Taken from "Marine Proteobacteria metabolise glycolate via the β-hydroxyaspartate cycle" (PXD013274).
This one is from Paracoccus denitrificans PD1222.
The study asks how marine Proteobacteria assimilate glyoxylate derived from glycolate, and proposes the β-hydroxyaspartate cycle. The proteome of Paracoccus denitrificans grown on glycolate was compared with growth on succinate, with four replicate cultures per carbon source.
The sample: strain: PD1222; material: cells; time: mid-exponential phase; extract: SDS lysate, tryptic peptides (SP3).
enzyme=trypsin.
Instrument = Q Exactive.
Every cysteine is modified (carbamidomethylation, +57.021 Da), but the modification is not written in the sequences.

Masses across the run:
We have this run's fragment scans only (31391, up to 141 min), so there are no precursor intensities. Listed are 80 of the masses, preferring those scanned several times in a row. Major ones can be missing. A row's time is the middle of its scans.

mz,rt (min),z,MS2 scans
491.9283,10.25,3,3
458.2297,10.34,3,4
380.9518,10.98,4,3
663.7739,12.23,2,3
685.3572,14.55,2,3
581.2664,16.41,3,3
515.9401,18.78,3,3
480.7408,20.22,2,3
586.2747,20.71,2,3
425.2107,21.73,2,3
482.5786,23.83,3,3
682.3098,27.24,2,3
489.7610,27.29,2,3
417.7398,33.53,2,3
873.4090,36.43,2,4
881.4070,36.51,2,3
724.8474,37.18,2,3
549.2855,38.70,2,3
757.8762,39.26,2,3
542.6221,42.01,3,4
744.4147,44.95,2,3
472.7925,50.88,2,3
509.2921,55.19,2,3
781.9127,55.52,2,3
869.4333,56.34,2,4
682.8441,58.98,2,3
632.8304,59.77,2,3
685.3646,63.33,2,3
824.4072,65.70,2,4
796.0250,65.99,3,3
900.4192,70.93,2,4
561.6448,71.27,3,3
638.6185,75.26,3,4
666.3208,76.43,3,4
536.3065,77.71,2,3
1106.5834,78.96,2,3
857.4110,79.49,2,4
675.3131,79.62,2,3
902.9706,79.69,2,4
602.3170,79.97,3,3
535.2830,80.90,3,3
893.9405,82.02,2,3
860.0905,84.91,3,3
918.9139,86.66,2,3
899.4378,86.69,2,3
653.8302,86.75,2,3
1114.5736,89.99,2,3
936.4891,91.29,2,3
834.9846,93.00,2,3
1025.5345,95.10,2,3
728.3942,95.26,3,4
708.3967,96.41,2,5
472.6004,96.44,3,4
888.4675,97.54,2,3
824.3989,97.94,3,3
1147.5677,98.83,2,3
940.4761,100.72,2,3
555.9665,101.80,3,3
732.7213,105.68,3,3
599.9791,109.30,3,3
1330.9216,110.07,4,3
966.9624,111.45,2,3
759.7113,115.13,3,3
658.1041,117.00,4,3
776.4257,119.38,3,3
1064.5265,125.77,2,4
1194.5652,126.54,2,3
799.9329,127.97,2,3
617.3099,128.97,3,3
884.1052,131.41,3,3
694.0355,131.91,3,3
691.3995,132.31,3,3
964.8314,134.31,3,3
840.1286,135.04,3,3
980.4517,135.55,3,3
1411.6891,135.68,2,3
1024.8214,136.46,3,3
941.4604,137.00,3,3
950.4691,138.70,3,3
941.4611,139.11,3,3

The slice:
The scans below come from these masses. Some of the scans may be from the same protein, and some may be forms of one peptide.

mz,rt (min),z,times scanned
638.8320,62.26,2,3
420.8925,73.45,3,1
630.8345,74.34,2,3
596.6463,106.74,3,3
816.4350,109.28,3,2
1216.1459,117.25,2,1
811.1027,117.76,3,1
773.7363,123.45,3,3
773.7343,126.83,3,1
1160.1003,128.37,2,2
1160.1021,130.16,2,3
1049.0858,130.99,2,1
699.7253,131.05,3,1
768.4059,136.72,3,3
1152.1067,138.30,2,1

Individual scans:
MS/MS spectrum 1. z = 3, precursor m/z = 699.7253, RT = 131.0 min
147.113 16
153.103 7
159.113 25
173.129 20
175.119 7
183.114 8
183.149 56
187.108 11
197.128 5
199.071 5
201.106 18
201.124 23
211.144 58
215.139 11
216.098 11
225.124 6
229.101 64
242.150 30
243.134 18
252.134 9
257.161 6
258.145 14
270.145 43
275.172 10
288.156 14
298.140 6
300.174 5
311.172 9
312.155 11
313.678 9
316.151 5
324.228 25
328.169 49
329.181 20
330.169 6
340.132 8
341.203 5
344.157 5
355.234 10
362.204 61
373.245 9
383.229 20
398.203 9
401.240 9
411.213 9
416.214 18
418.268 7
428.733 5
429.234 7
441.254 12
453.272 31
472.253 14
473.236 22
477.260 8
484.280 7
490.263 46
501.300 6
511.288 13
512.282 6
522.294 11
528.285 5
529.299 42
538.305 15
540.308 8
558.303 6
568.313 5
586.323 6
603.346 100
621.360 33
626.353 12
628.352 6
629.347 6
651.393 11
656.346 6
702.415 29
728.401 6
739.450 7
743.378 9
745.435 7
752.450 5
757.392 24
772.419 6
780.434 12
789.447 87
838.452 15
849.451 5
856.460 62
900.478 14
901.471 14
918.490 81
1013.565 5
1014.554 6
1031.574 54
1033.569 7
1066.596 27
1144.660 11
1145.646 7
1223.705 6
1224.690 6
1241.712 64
Peak assignments:
603.346 y5
789.447 y7
918.490 y8
1241.712 y11
229.101 internal-PM
856.460 b8
362.204 y3
211.144 internal-PL
183.149 internal-PL-CO
1031.574 y9
328.169 internal-PMV
490.263 y4
270.145 b3-H2O
529.299 b5
621.360 y11++
453.272 internal-PLLE
242.150 internal-LQ
702.415 y6
1066.596 b10
324.228 internal-PLL
159.113 internal-SV-CO
757.392 b7
201.124 b2
473.236 y4-NH3
383.229 b4-H2O
329.181 internal-SLQ
173.129 a2
416.214 internal-SSLQ
201.106 internal-PM-CO
243.134 internal-LE
147.113 y1
538.305 internal-PMVPL
838.452 b8-H2O
288.156 b3
901.471 y8-NH3
258.145 y2-NH3
472.253 y4-H2O
900.478 y8-H2O
511.288 b5-H2O
441.254 internal-MVPL
626.353 b6
1144.660 y10
651.393 internal-PMVPLL
312.155 internal-LES-H2O
187.108 internal-SV
215.139 internal-LE-CO
216.098 internal-QS
275.172 y2
373.245 a4
311.172 internal-SLQ-H2O
401.240 b4
183.114 b2-H2O
429.234 internal-LESV
330.169 internal-LES
1223.705 y11-H2O
257.161 y2-H2O
1224.690 y11-NH3
1014.554 y9-NH3
298.140 internal-ESV-H2O
586.323 y5-NH3
772.419 y7-NH3
501.300 a5
225.124 internal-LE-H2O
1013.565 y9-H2O
197.128 internal-VP
344.157 internal-QSQ
316.151 internal-ESV
Ranking:
1. LSSLQPMVPLLESVIQSQK [0.99]
Protein: Chaperonin GroEL (groEL1, A1B877)

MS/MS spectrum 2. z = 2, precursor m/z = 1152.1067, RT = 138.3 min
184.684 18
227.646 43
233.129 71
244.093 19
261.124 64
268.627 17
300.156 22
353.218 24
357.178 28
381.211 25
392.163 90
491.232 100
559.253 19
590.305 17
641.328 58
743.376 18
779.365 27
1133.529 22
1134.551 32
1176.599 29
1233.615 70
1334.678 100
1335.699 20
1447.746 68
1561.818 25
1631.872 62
Peak assignments:
1334.678 y13
1233.615 y12
1447.746 y14
261.124 y2-NH3
1631.872 y16
1176.599 y11
357.178 internal-LQD
779.365 y7
300.156 internal-DIA
559.253 b5
244.093 internal-QD
743.376 b7
Ranking:
1. AMLQDIAILTGGQVISEDLGMK [0.90]
Protein: Chaperonin GroEL (groEL1, A1B877)

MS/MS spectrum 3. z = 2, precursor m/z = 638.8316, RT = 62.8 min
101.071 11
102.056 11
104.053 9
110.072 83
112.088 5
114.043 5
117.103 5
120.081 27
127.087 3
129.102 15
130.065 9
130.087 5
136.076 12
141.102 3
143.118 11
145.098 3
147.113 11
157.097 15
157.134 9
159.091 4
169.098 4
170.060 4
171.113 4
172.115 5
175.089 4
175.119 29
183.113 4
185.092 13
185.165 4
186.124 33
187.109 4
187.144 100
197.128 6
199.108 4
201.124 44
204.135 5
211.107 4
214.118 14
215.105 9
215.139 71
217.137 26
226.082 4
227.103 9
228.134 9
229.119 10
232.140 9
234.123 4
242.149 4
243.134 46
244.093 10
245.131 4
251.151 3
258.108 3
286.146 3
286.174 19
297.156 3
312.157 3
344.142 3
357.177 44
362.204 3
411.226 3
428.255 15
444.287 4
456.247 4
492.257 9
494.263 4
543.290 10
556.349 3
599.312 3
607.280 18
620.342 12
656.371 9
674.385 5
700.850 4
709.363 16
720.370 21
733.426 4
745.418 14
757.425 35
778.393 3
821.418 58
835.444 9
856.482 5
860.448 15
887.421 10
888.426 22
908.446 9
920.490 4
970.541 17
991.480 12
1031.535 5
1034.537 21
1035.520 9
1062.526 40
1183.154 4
Peak assignments:
215.139 a2
821.418 y7
243.134 b2
357.177 b3
757.425 y7-CH4SO
175.119 y1
720.370 y6
1034.537 y9
607.280 y5
102.056 imm E
543.290 y5-CH4SO
656.371 y6-CH4SO
104.053 imm M
492.257 y4
232.140 y2
112.088 imm R-NH3
920.490 y8
456.247 b4
Ranking:
1. LENVTIDM(ox)LGR [0.99]
Protein: Chaperonin GroEL (groEL1, A1B877)

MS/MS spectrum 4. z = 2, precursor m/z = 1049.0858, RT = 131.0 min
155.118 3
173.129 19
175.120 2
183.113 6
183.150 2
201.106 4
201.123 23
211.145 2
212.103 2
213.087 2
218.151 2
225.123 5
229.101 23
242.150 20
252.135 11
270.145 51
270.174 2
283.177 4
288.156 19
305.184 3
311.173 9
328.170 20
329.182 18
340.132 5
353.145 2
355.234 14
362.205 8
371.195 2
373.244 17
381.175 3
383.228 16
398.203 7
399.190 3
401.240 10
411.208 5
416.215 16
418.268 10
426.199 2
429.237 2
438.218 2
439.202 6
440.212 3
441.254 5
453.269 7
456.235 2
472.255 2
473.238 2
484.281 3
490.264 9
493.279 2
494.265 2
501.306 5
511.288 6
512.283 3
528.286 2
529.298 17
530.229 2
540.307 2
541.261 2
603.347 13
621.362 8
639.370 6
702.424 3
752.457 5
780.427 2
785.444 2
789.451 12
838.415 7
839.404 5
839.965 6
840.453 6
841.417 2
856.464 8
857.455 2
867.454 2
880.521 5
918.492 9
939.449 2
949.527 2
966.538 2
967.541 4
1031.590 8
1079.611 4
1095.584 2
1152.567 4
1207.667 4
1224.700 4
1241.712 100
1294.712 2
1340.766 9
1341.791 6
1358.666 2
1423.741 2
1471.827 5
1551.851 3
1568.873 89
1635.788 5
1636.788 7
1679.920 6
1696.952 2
The same neutral mass as scan 1, in a different charge state and at about the same time. Recurring here: scan 1's y4, y5, y6, y7, y8, y9, y11 and y11++.
Peak assignments:
1241.712 y11
1568.873 y14
270.145 b3-H2O
201.123 b2
229.101 internal-PM
328.170 internal-PMV
242.150 internal-LQ
288.156 b3
173.129 a2
329.182 internal-SLQ
373.244 a4
529.298 b5
383.228 b4-H2O
416.215 internal-SSLQ
603.347 y5
789.451 y7
401.240 b4
490.264 y4
311.173 internal-SLQ-H2O
918.492 y8
1340.766 y12
362.205 y3
621.362 y11++
856.464 b8
1031.590 y9
511.288 b5-H2O
839.965 y15-H2O++
183.113 b2-H2O
639.370 internal-PLLESV
840.453 y15-NH3++
1679.920 y15-NH3
1471.827 y13
501.306 a5
441.254 internal-MVPL
1224.700 y11-NH3
201.106 internal-PM-CO
702.424 y6
1551.851 y14-NH3
473.238 y4-NH3
183.150 internal-PL-CO
1696.952 y15
211.145 internal-PL
540.307 internal-PLLES
472.255 y4-H2O
429.237 internal-LESV
Ranking:
1. LSSLQPMVPLLESVIQSQK [0.99]
Protein: Chaperonin GroEL (groEL1, A1B877)

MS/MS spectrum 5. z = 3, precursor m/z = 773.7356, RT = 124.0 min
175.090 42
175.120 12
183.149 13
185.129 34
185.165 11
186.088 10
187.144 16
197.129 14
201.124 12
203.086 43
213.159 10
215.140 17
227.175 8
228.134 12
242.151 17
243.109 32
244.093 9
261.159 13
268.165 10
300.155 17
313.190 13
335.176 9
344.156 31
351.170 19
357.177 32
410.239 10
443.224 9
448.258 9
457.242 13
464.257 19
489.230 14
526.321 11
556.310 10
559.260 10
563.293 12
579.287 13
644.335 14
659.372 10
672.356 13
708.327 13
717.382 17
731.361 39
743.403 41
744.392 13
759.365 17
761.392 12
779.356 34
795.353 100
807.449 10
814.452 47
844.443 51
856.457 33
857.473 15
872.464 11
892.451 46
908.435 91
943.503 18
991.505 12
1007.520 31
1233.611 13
Peak assignments:
795.353 y7
908.435 y8
844.443 y8-CH4SO
203.086 b2
175.090 a2
731.361 y7-CH4SO
856.457 b8
357.177 internal-LQD
243.109 internal-GGQ
344.156 internal-TGGQ
1007.520 y9
351.170 y3
464.257 y4
300.155 internal-DIA
579.287 y5
708.327 y6
872.464 y17-NH3++
559.260 b5
Ranking:
1. AMLQDIAILTGGQVISEDLGM(ox)K [0.90]
Protein: Chaperonin GroEL (groEL1, A1B877)

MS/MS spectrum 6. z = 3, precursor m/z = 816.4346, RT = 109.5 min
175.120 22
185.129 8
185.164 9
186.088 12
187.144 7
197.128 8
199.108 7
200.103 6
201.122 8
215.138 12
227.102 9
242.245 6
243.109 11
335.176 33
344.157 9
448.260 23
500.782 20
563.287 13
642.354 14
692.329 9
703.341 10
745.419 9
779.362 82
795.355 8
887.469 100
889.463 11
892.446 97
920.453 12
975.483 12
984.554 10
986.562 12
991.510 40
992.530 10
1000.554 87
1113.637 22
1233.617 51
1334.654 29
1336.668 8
Against scan 2, the neutral mass is about 144.08 Da heavier. Recurring here: scan 2's y7, y12 and y13. Shifted by that mass: scan 2's b5 to 703.341 (b6 here), b7 to 887.469 (b8 here).
Peak assignments:
887.469 b8
892.446 y8
1000.554 b9
779.362 y7
1233.617 y12
991.510 y9
335.176 y3
1334.654 y13
448.260 y4
1113.637 b10
500.782 b9++
563.287 y5
186.088 internal-GQ
215.138 internal-LT
243.109 internal-GGQ
703.341 b6
344.157 internal-TGGQ
692.329 y6
201.122 internal-IS
185.129 internal-IA
197.128 internal-LT-H2O
187.144 internal-LT-CO
Ranking:
1. KAM(ox)LQDIAILTGGQVISEDLGMK [0.99]
Protein: Chaperonin GroEL (groEL1, A1B877)

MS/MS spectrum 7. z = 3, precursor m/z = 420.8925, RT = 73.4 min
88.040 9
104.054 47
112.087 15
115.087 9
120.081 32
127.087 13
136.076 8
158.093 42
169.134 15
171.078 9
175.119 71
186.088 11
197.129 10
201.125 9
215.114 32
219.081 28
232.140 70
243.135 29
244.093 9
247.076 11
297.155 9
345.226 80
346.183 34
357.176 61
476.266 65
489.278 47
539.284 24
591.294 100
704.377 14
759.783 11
Compared with scan 3, the neutral mass is about 15.99 Da lighter. Recurring here: scan 3's b2, b3, y1 and y2. Moved by the same mass: scan 3's y4 to 476.266, y5 to 591.294, y6 to 704.377.
Peak assignments:
591.294 y5
345.226 y3
175.119 y1
232.140 y2
476.266 y4
357.176 b3
104.054 imm M
158.093 y1-NH3
215.114 y2-NH3
243.135 b2
219.081 internal-DM-CO
539.284 b5-H2O
112.087 imm R-NH3
704.377 y6
247.076 internal-DM
244.093 internal-EN
201.125 internal-VT
88.040 imm D
Ranking:
1. LENVTIDMLGR [0.99]
Protein: Chaperonin GroEL (groEL1, A1B877)

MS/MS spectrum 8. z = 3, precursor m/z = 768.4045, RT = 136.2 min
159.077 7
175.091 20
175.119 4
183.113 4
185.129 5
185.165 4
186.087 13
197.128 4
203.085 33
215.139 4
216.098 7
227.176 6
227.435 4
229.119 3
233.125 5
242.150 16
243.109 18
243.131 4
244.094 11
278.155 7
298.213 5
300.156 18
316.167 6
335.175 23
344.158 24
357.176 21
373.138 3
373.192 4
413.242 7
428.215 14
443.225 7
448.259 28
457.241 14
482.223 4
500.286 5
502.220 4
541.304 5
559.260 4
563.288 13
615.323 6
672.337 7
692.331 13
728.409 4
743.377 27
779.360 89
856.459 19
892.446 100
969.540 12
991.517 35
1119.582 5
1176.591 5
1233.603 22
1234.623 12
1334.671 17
The same neutral mass as scan 2, in a different charge state, but 2 min earlier. Recurring here: scan 2's b5, b7, y7, y11, y12 and y13.
Peak assignments:
892.446 y8
779.360 y7
991.517 y9
203.085 b2
448.259 y4
743.377 b7
344.158 internal-TGGQ
335.175 y3
1233.603 y12
357.176 internal-LQD
175.091 a2
856.459 b8
243.109 internal-GGQ
300.156 internal-DIA
1334.671 y13
242.150 internal-LQ
428.215 internal-QDIA
186.087 internal-GQ
563.288 y5
692.331 y6
969.540 b9
244.094 internal-QD
413.242 internal-DIAI
672.337 b6
278.155 y2
159.077 internal-TG
216.098 internal-TGG
227.176 internal-IL
316.167 b3
1119.582 y10
298.213 internal-IAI
185.129 internal-IA
1176.591 y11
197.128 internal-LT-H2O
215.139 internal-LT
559.260 b5
373.192 internal-MLQ
229.119 internal-DI
Ranking:
1. AMLQDIAILTGGQVISEDLGMK [0.99]
Protein: Chaperonin GroEL (groEL1, A1B877)

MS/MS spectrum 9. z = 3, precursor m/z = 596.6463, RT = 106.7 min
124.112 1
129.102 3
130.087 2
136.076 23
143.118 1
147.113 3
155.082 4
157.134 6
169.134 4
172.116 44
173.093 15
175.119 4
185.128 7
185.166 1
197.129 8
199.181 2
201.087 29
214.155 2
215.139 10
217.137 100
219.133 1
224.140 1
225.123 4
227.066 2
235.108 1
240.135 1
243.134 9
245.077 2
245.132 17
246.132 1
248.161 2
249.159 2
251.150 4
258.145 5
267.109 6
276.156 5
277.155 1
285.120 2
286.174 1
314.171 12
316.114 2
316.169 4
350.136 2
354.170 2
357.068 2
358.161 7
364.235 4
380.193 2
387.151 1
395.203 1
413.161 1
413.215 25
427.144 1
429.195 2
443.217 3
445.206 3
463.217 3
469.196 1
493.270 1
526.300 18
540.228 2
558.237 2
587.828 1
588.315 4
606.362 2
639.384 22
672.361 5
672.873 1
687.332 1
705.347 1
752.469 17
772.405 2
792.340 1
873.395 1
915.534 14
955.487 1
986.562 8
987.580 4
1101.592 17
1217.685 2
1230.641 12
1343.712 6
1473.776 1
Peak assignments:
217.137 a2
201.087 internal-AE
413.215 y3
136.076 imm Y
639.384 y5
526.300 y4
245.132 b2
752.469 y6
1101.592 y9
173.093 internal-AE-CO
915.534 y7
314.171 internal-IAE
1230.641 y10
215.139 internal-EL-CO
243.134 internal-EL
986.562 y8
185.128 internal-IA
358.161 internal-LED
267.109 internal-HE
1343.712 y11
157.134 internal-IA-CO
672.361 y11++
276.156 y2
258.145 y2-H2O
364.235 internal-LLH
316.169 b3
225.123 internal-EL-H2O
251.150 internal-LH
443.217 internal-AELE
147.113 y1
129.102 y1-H2O
445.206 b4
463.217 internal-DAYI
130.087 y1-NH3
245.077 internal-ED
380.193 internal-LHE
772.405 y13++
350.136 internal-DAY
227.066 internal-ED-H2O
316.114 internal-EDA
249.159 internal-YI-CO
873.395 b8
395.203 y3-H2O
277.155 internal-YI
687.332 b6
235.108 internal-AY
Ranking:
1. MIAELEDAYILLHEK [0.99]
Protein: Chaperonin GroEL (groEL1, A1B877)

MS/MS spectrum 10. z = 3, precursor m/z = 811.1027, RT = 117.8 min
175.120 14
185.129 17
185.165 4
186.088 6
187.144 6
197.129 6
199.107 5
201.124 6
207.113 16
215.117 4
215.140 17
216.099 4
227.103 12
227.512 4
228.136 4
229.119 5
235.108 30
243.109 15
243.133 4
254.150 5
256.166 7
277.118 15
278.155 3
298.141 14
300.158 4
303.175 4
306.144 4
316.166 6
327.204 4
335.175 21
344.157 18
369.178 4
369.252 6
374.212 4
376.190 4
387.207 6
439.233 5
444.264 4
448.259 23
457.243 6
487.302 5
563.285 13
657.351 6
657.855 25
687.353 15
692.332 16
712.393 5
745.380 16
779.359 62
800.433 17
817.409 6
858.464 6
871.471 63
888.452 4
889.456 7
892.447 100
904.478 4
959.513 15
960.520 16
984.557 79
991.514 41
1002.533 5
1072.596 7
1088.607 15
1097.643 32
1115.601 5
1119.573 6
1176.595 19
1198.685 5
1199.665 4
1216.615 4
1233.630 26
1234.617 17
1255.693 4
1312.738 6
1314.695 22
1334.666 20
Against scan 6, this peptide measures about 16.00 Da lighter. Recurring here: scan 6's y4, y5, y6, y7, y8, y9, y12 and y13. Shifted by that mass: that scan's b6 to 687.353, b8 to 871.471, b9 to 984.557, b10 to 1097.643.
Peak assignments:
892.447 y8
984.557 b9
871.471 b8
779.359 y7
991.514 y9
1097.643 b10
1233.630 y12
448.259 y4
335.175 y3
1334.666 y13
1176.595 y11
344.157 internal-TGGQ
215.140 internal-LT
800.433 b7
692.332 y6
687.353 b6
243.109 internal-GGQ
563.285 y5
187.144 internal-LT-CO
201.124 internal-IS
197.129 internal-LT-H2O
1119.573 y10
186.088 internal-GQ
1312.738 b13
1198.685 b11
712.393 b14-NH3++
229.119 internal-DI
300.158 internal-DIA
216.099 internal-TGG
228.136 internal-QV
444.264 b4
278.155 y2
Ranking:
1. KAMLQDIAILTGGQVISEDLGMK [0.99]
Protein: Chaperonin GroEL (groEL1, A1B877)
Probably mixed in: ALMALADEVAAGGNALTIEEIAQR, 3+, precursor 809.75. Ions: y1 175.120, b2 185.129, y2 303.175, y3 374.212, b4 387.207, y4 487.302, y6 745.380, y7 858.464, y8 959.513, y9 1072.596, y12 1314.695

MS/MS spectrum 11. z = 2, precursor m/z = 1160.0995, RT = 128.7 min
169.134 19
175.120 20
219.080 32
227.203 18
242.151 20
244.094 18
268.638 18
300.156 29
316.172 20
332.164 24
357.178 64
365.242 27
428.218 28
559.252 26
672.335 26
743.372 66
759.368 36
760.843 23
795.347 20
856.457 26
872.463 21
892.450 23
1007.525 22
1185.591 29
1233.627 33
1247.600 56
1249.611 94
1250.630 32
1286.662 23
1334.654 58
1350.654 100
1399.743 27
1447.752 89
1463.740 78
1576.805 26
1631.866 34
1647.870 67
Same neutral mass as scan 5, at another charge, but 5 min later. Recurring here: scan 5's b5, b8, y7 and y9.
Peak assignments:
1350.654 y13
1249.611 y12
1463.740 y14
1647.870 y16
743.372 b7
357.178 internal-LQD
300.156 internal-DIA
1399.743 y14-CH4SO
856.457 b8
672.335 b6
1576.805 y15
559.252 b5
1286.662 y13-CH4SO
1007.525 y9
872.463 y17-NH3++
795.347 y7
242.151 internal-LQ
316.172 b3
244.094 internal-QD
Ranking:
1. AMLQDIAILTGGQVISEDLGM(ox)K [0.90]
Protein: Chaperonin GroEL (groEL1, A1B877)

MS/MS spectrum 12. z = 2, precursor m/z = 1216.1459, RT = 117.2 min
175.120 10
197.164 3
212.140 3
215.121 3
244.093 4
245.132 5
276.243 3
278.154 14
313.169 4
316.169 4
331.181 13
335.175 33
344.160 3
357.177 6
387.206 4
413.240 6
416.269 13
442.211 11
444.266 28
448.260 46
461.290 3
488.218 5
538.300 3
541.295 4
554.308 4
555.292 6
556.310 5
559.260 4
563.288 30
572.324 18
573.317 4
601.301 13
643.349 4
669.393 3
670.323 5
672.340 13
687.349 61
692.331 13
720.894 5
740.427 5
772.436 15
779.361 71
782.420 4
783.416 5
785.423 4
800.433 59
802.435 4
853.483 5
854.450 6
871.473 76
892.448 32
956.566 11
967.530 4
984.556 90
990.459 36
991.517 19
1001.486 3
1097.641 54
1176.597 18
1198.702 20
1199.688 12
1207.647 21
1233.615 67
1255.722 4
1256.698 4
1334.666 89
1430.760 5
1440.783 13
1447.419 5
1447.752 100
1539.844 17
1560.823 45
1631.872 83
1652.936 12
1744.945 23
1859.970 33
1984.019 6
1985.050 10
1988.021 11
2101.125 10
Same neutral mass as scan 10, at another charge. Recurring here: that scan's y5, y6, y7, y8, y9, y11, y12 and y13.
Peak assignments:
1447.752 y14
984.556 b9
1334.666 y13
1631.872 y16
871.473 b8
779.361 y7
1233.615 y12
687.349 b6
800.433 b7
1097.641 b10
448.260 y4
1560.823 y15
1859.970 y18
335.175 y3
892.448 y8
563.288 y5
444.266 b4
1744.945 y17
1207.647 prec-NH3++
1198.702 b11
991.517 y9
1176.597 y11
572.324 b5
1539.844 b15
772.436 a7
278.154 y2
692.331 y6
416.269 a4
1440.783 b14
331.181 b3
1652.936 b16
956.566 a9
1988.021 y19
2101.125 y20
854.450 b8-NH3
413.240 internal-DIAI
555.292 b5-NH3
357.177 internal-LQD
245.132 internal-ML
488.218 internal-MLQD
720.894 b14++
783.416 b7-NH3
670.323 b6-NH3
782.420 b7-H2O
313.169 b3-H2O
244.093 internal-QD
316.169 internal-AML
1255.722 b12
967.530 b9-NH3
554.308 b5-H2O
Ranking:
1. KAMLQDIAILTGGQVISEDLGMK [0.99]
Protein: Chaperonin GroEL (groEL1, A1B877)

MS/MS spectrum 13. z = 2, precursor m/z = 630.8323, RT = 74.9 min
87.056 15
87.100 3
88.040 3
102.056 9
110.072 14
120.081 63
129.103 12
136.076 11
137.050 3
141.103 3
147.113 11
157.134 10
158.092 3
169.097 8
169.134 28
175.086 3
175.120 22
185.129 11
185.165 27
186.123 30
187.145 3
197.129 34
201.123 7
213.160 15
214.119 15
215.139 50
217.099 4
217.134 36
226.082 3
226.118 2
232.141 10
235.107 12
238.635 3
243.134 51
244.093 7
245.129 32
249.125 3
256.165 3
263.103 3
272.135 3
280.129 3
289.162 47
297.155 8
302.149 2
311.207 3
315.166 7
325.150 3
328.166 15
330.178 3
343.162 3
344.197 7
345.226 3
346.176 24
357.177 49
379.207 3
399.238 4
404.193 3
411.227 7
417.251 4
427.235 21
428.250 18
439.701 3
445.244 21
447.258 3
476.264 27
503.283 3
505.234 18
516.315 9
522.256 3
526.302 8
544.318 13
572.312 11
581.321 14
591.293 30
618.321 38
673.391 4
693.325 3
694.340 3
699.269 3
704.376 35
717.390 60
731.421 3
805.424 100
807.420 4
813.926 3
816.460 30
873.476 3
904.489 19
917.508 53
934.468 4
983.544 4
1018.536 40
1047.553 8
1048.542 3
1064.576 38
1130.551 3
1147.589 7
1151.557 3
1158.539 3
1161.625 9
The same neutral mass as scan 7, at another charge. Shared peaks include that scan's b2, b3, y1, y2, y3, y4, y5 and y6.
Peak assignments:
805.424 y7
243.134 b2
215.139 a2
357.177 b3
1018.536 y9
704.376 y6
591.293 y5
476.264 y4
175.120 y1
904.489 y8
428.250 internal-NVTI
87.056 imm N
232.141 y2
102.056 imm E
297.155 internal-NVT-H2O
1147.589 y10
315.166 internal-NVT
158.092 y1-NH3
345.226 y3
325.150 internal-ENV-H2O
343.162 internal-ENV
88.040 imm D
1130.551 y10-NH3
Ranking:
1. LENVTIDMLGR [0.99]
Protein: Chaperonin GroEL (groEL1, A1B877)
Probably mixed in: VPFTVVLTDNR, 2+, precursor 630.85. Ions: b2 197.129, y2 289.162, b3 344.197, y3 404.193, b4 445.244, y4 505.234, b5 544.318, y5 618.321, y6 717.390, y7 816.460, y8 917.508, y9 1064.576, y10 1161.625

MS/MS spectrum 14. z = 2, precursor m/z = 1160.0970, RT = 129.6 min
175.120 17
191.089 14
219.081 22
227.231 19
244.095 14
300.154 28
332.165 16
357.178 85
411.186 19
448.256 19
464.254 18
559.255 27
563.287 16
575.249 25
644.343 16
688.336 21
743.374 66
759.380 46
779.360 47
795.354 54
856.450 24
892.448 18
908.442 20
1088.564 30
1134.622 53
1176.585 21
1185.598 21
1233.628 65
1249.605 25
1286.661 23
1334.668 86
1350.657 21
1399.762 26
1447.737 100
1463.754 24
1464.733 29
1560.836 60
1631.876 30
Relative to scan 2, the neutral mass is about 15.98 Da heavier. The peaks in common include that scan's y7, y11, y12, y13, y14 and y16.
Peak assignments:
1447.737 y14
1334.668 y13
357.178 internal-LQD
1233.628 y12
1560.836 y15
779.360 y7
759.380 b7
1631.876 y16
300.154 internal-DIA
575.249 b5
219.081 b2
1176.585 y11
688.336 b6
448.256 y4
892.448 y8
563.287 y5
332.165 b3
244.095 internal-QD
Ranking:
1. AM(ox)LQDIAILTGGQVISEDLGMK [0.99]
Protein: Chaperonin GroEL (groEL1, A1B877)

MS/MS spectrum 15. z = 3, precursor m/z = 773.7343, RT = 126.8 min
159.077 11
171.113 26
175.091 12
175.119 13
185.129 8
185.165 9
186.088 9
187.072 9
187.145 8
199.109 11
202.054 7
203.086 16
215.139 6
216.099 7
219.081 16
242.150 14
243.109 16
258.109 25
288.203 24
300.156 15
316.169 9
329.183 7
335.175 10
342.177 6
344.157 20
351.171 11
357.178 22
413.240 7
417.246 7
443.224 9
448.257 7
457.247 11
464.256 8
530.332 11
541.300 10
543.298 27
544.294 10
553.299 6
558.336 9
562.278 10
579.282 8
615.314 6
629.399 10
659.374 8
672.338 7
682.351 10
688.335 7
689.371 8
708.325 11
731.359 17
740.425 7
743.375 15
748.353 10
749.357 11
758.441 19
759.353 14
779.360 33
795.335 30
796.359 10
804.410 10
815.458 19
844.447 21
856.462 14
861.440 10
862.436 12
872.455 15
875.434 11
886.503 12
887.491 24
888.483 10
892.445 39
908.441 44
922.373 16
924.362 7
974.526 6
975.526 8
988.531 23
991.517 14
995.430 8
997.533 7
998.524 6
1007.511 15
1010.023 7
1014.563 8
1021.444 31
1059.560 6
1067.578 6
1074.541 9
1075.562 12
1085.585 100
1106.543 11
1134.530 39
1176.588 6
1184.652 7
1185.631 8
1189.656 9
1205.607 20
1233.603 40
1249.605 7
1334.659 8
Same neutral mass as scan 11, at another charge, but 2 min earlier. The peaks in common include scan 11's b3, b6, b7, b8, y9 and y12.
Peak assignments:
908.441 y8
844.447 y8-CH4SO
731.359 y7-CH4SO
203.086 b2
1007.511 y9
743.375 b7
856.462 b8
175.091 a2
351.171 y3
708.325 y6
316.169 b3
579.282 y5
464.256 y4
672.338 b6
1249.605 y12
Ranking:
1. AMLQDIAILTGGQVISEDLGM(ox)K [0.85]
2. AM(ox)LQDIAILTGGQVISEDLGMK [0.05]
The doubt is over which residue is modified.
Protein: Chaperonin GroEL (groEL1, A1B877)

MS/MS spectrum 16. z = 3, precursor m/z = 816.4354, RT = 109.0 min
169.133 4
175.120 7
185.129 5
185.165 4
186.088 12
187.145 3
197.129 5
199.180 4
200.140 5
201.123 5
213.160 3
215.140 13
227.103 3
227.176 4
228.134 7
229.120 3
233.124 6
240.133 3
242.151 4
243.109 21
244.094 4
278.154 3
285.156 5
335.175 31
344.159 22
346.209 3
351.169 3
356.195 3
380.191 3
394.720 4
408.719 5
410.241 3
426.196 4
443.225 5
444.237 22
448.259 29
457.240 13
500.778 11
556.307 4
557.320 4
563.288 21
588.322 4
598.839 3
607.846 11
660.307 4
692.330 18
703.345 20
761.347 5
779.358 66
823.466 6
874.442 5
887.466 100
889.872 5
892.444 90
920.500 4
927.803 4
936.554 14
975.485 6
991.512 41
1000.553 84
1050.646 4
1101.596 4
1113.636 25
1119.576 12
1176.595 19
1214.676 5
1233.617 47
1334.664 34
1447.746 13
Same precursor as scan 6. Recurring here: that scan's y4, y5, y6, y7, y8, y9, y12 and y13.
Peak assignments:
887.466 b8
892.444 y8
1000.553 b9
779.358 y7
1233.617 y12
991.512 y9
1334.664 y13
335.175 y3
448.259 y4
1113.636 b10
444.237 b8++
344.159 internal-TGGQ
243.109 internal-GGQ
563.288 y5
703.345 b6
1176.595 y11
692.330 y6
936.554 b9-CH4SO
215.140 internal-LT
1447.746 y14
1119.576 y10
186.088 internal-GQ
607.846 b11++
500.778 b9++
228.134 internal-QV
823.466 b8-CH4SO
761.347 y7-H2O
408.719 b7++
1214.676 b11
185.129 internal-IA
874.442 y8-H2O
285.156 internal-GQV
200.140 b2
201.123 internal-IS
197.129 internal-LT-H2O
199.180 internal-IL-CO
557.320 b10++
588.322 b5
185.165 internal-VI-CO
244.094 internal-QD
227.176 internal-IL
242.151 internal-LQ
598.839 b11-H2O++
278.154 y2
229.120 internal-DI
187.145 internal-LT-CO
213.160 internal-VI
Ranking:
1. KAM(ox)LQDIAILTGGQVISEDLGMK [0.99]
Protein: Chaperonin GroEL (groEL1, A1B877)

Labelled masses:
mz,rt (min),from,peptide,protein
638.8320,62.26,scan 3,LENVTIDM(ox)LGR,groEL1
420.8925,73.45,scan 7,LENVTIDMLGR,groEL1
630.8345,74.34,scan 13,LENVTIDMLGR,groEL1
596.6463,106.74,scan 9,MIAELEDAYILLHEK,groEL1
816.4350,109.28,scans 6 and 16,KAM(ox)LQDIAILTGGQVISEDLGMK,groEL1
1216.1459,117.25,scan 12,KAMLQDIAILTGGQVISEDLGMK,groEL1
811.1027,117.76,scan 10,KAMLQDIAILTGGQVISEDLGMK,groEL1
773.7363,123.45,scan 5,AMLQDIAILTGGQVISEDLGM(ox)K,groEL1
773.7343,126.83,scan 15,AMLQDIAILTGGQVISEDLGM(ox)K (site uncertain),groEL1
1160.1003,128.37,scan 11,AMLQDIAILTGGQVISEDLGM(ox)K,groEL1
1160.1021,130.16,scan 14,AM(ox)LQDIAILTGGQVISEDLGMK,groEL1
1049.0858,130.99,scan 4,LSSLQPMVPLLESVIQSQK,groEL1
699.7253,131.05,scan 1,LSSLQPMVPLLESVIQSQK,groEL1
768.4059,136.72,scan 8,AMLQDIAILTGGQVISEDLGMK,groEL1
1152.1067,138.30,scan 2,AMLQDIAILTGGQVISEDLGMK,groEL1

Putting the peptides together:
- Scans 1, 2, 3, 4, 5, 6, 7, 8, 9, 10, 11, 12, 13, 14, 15 and 16: 5 peptides of Chaperonin GroEL (groEL1, A1B877). These scans cover residues 211-225, 227-245 and 286-319 of its 545 residues.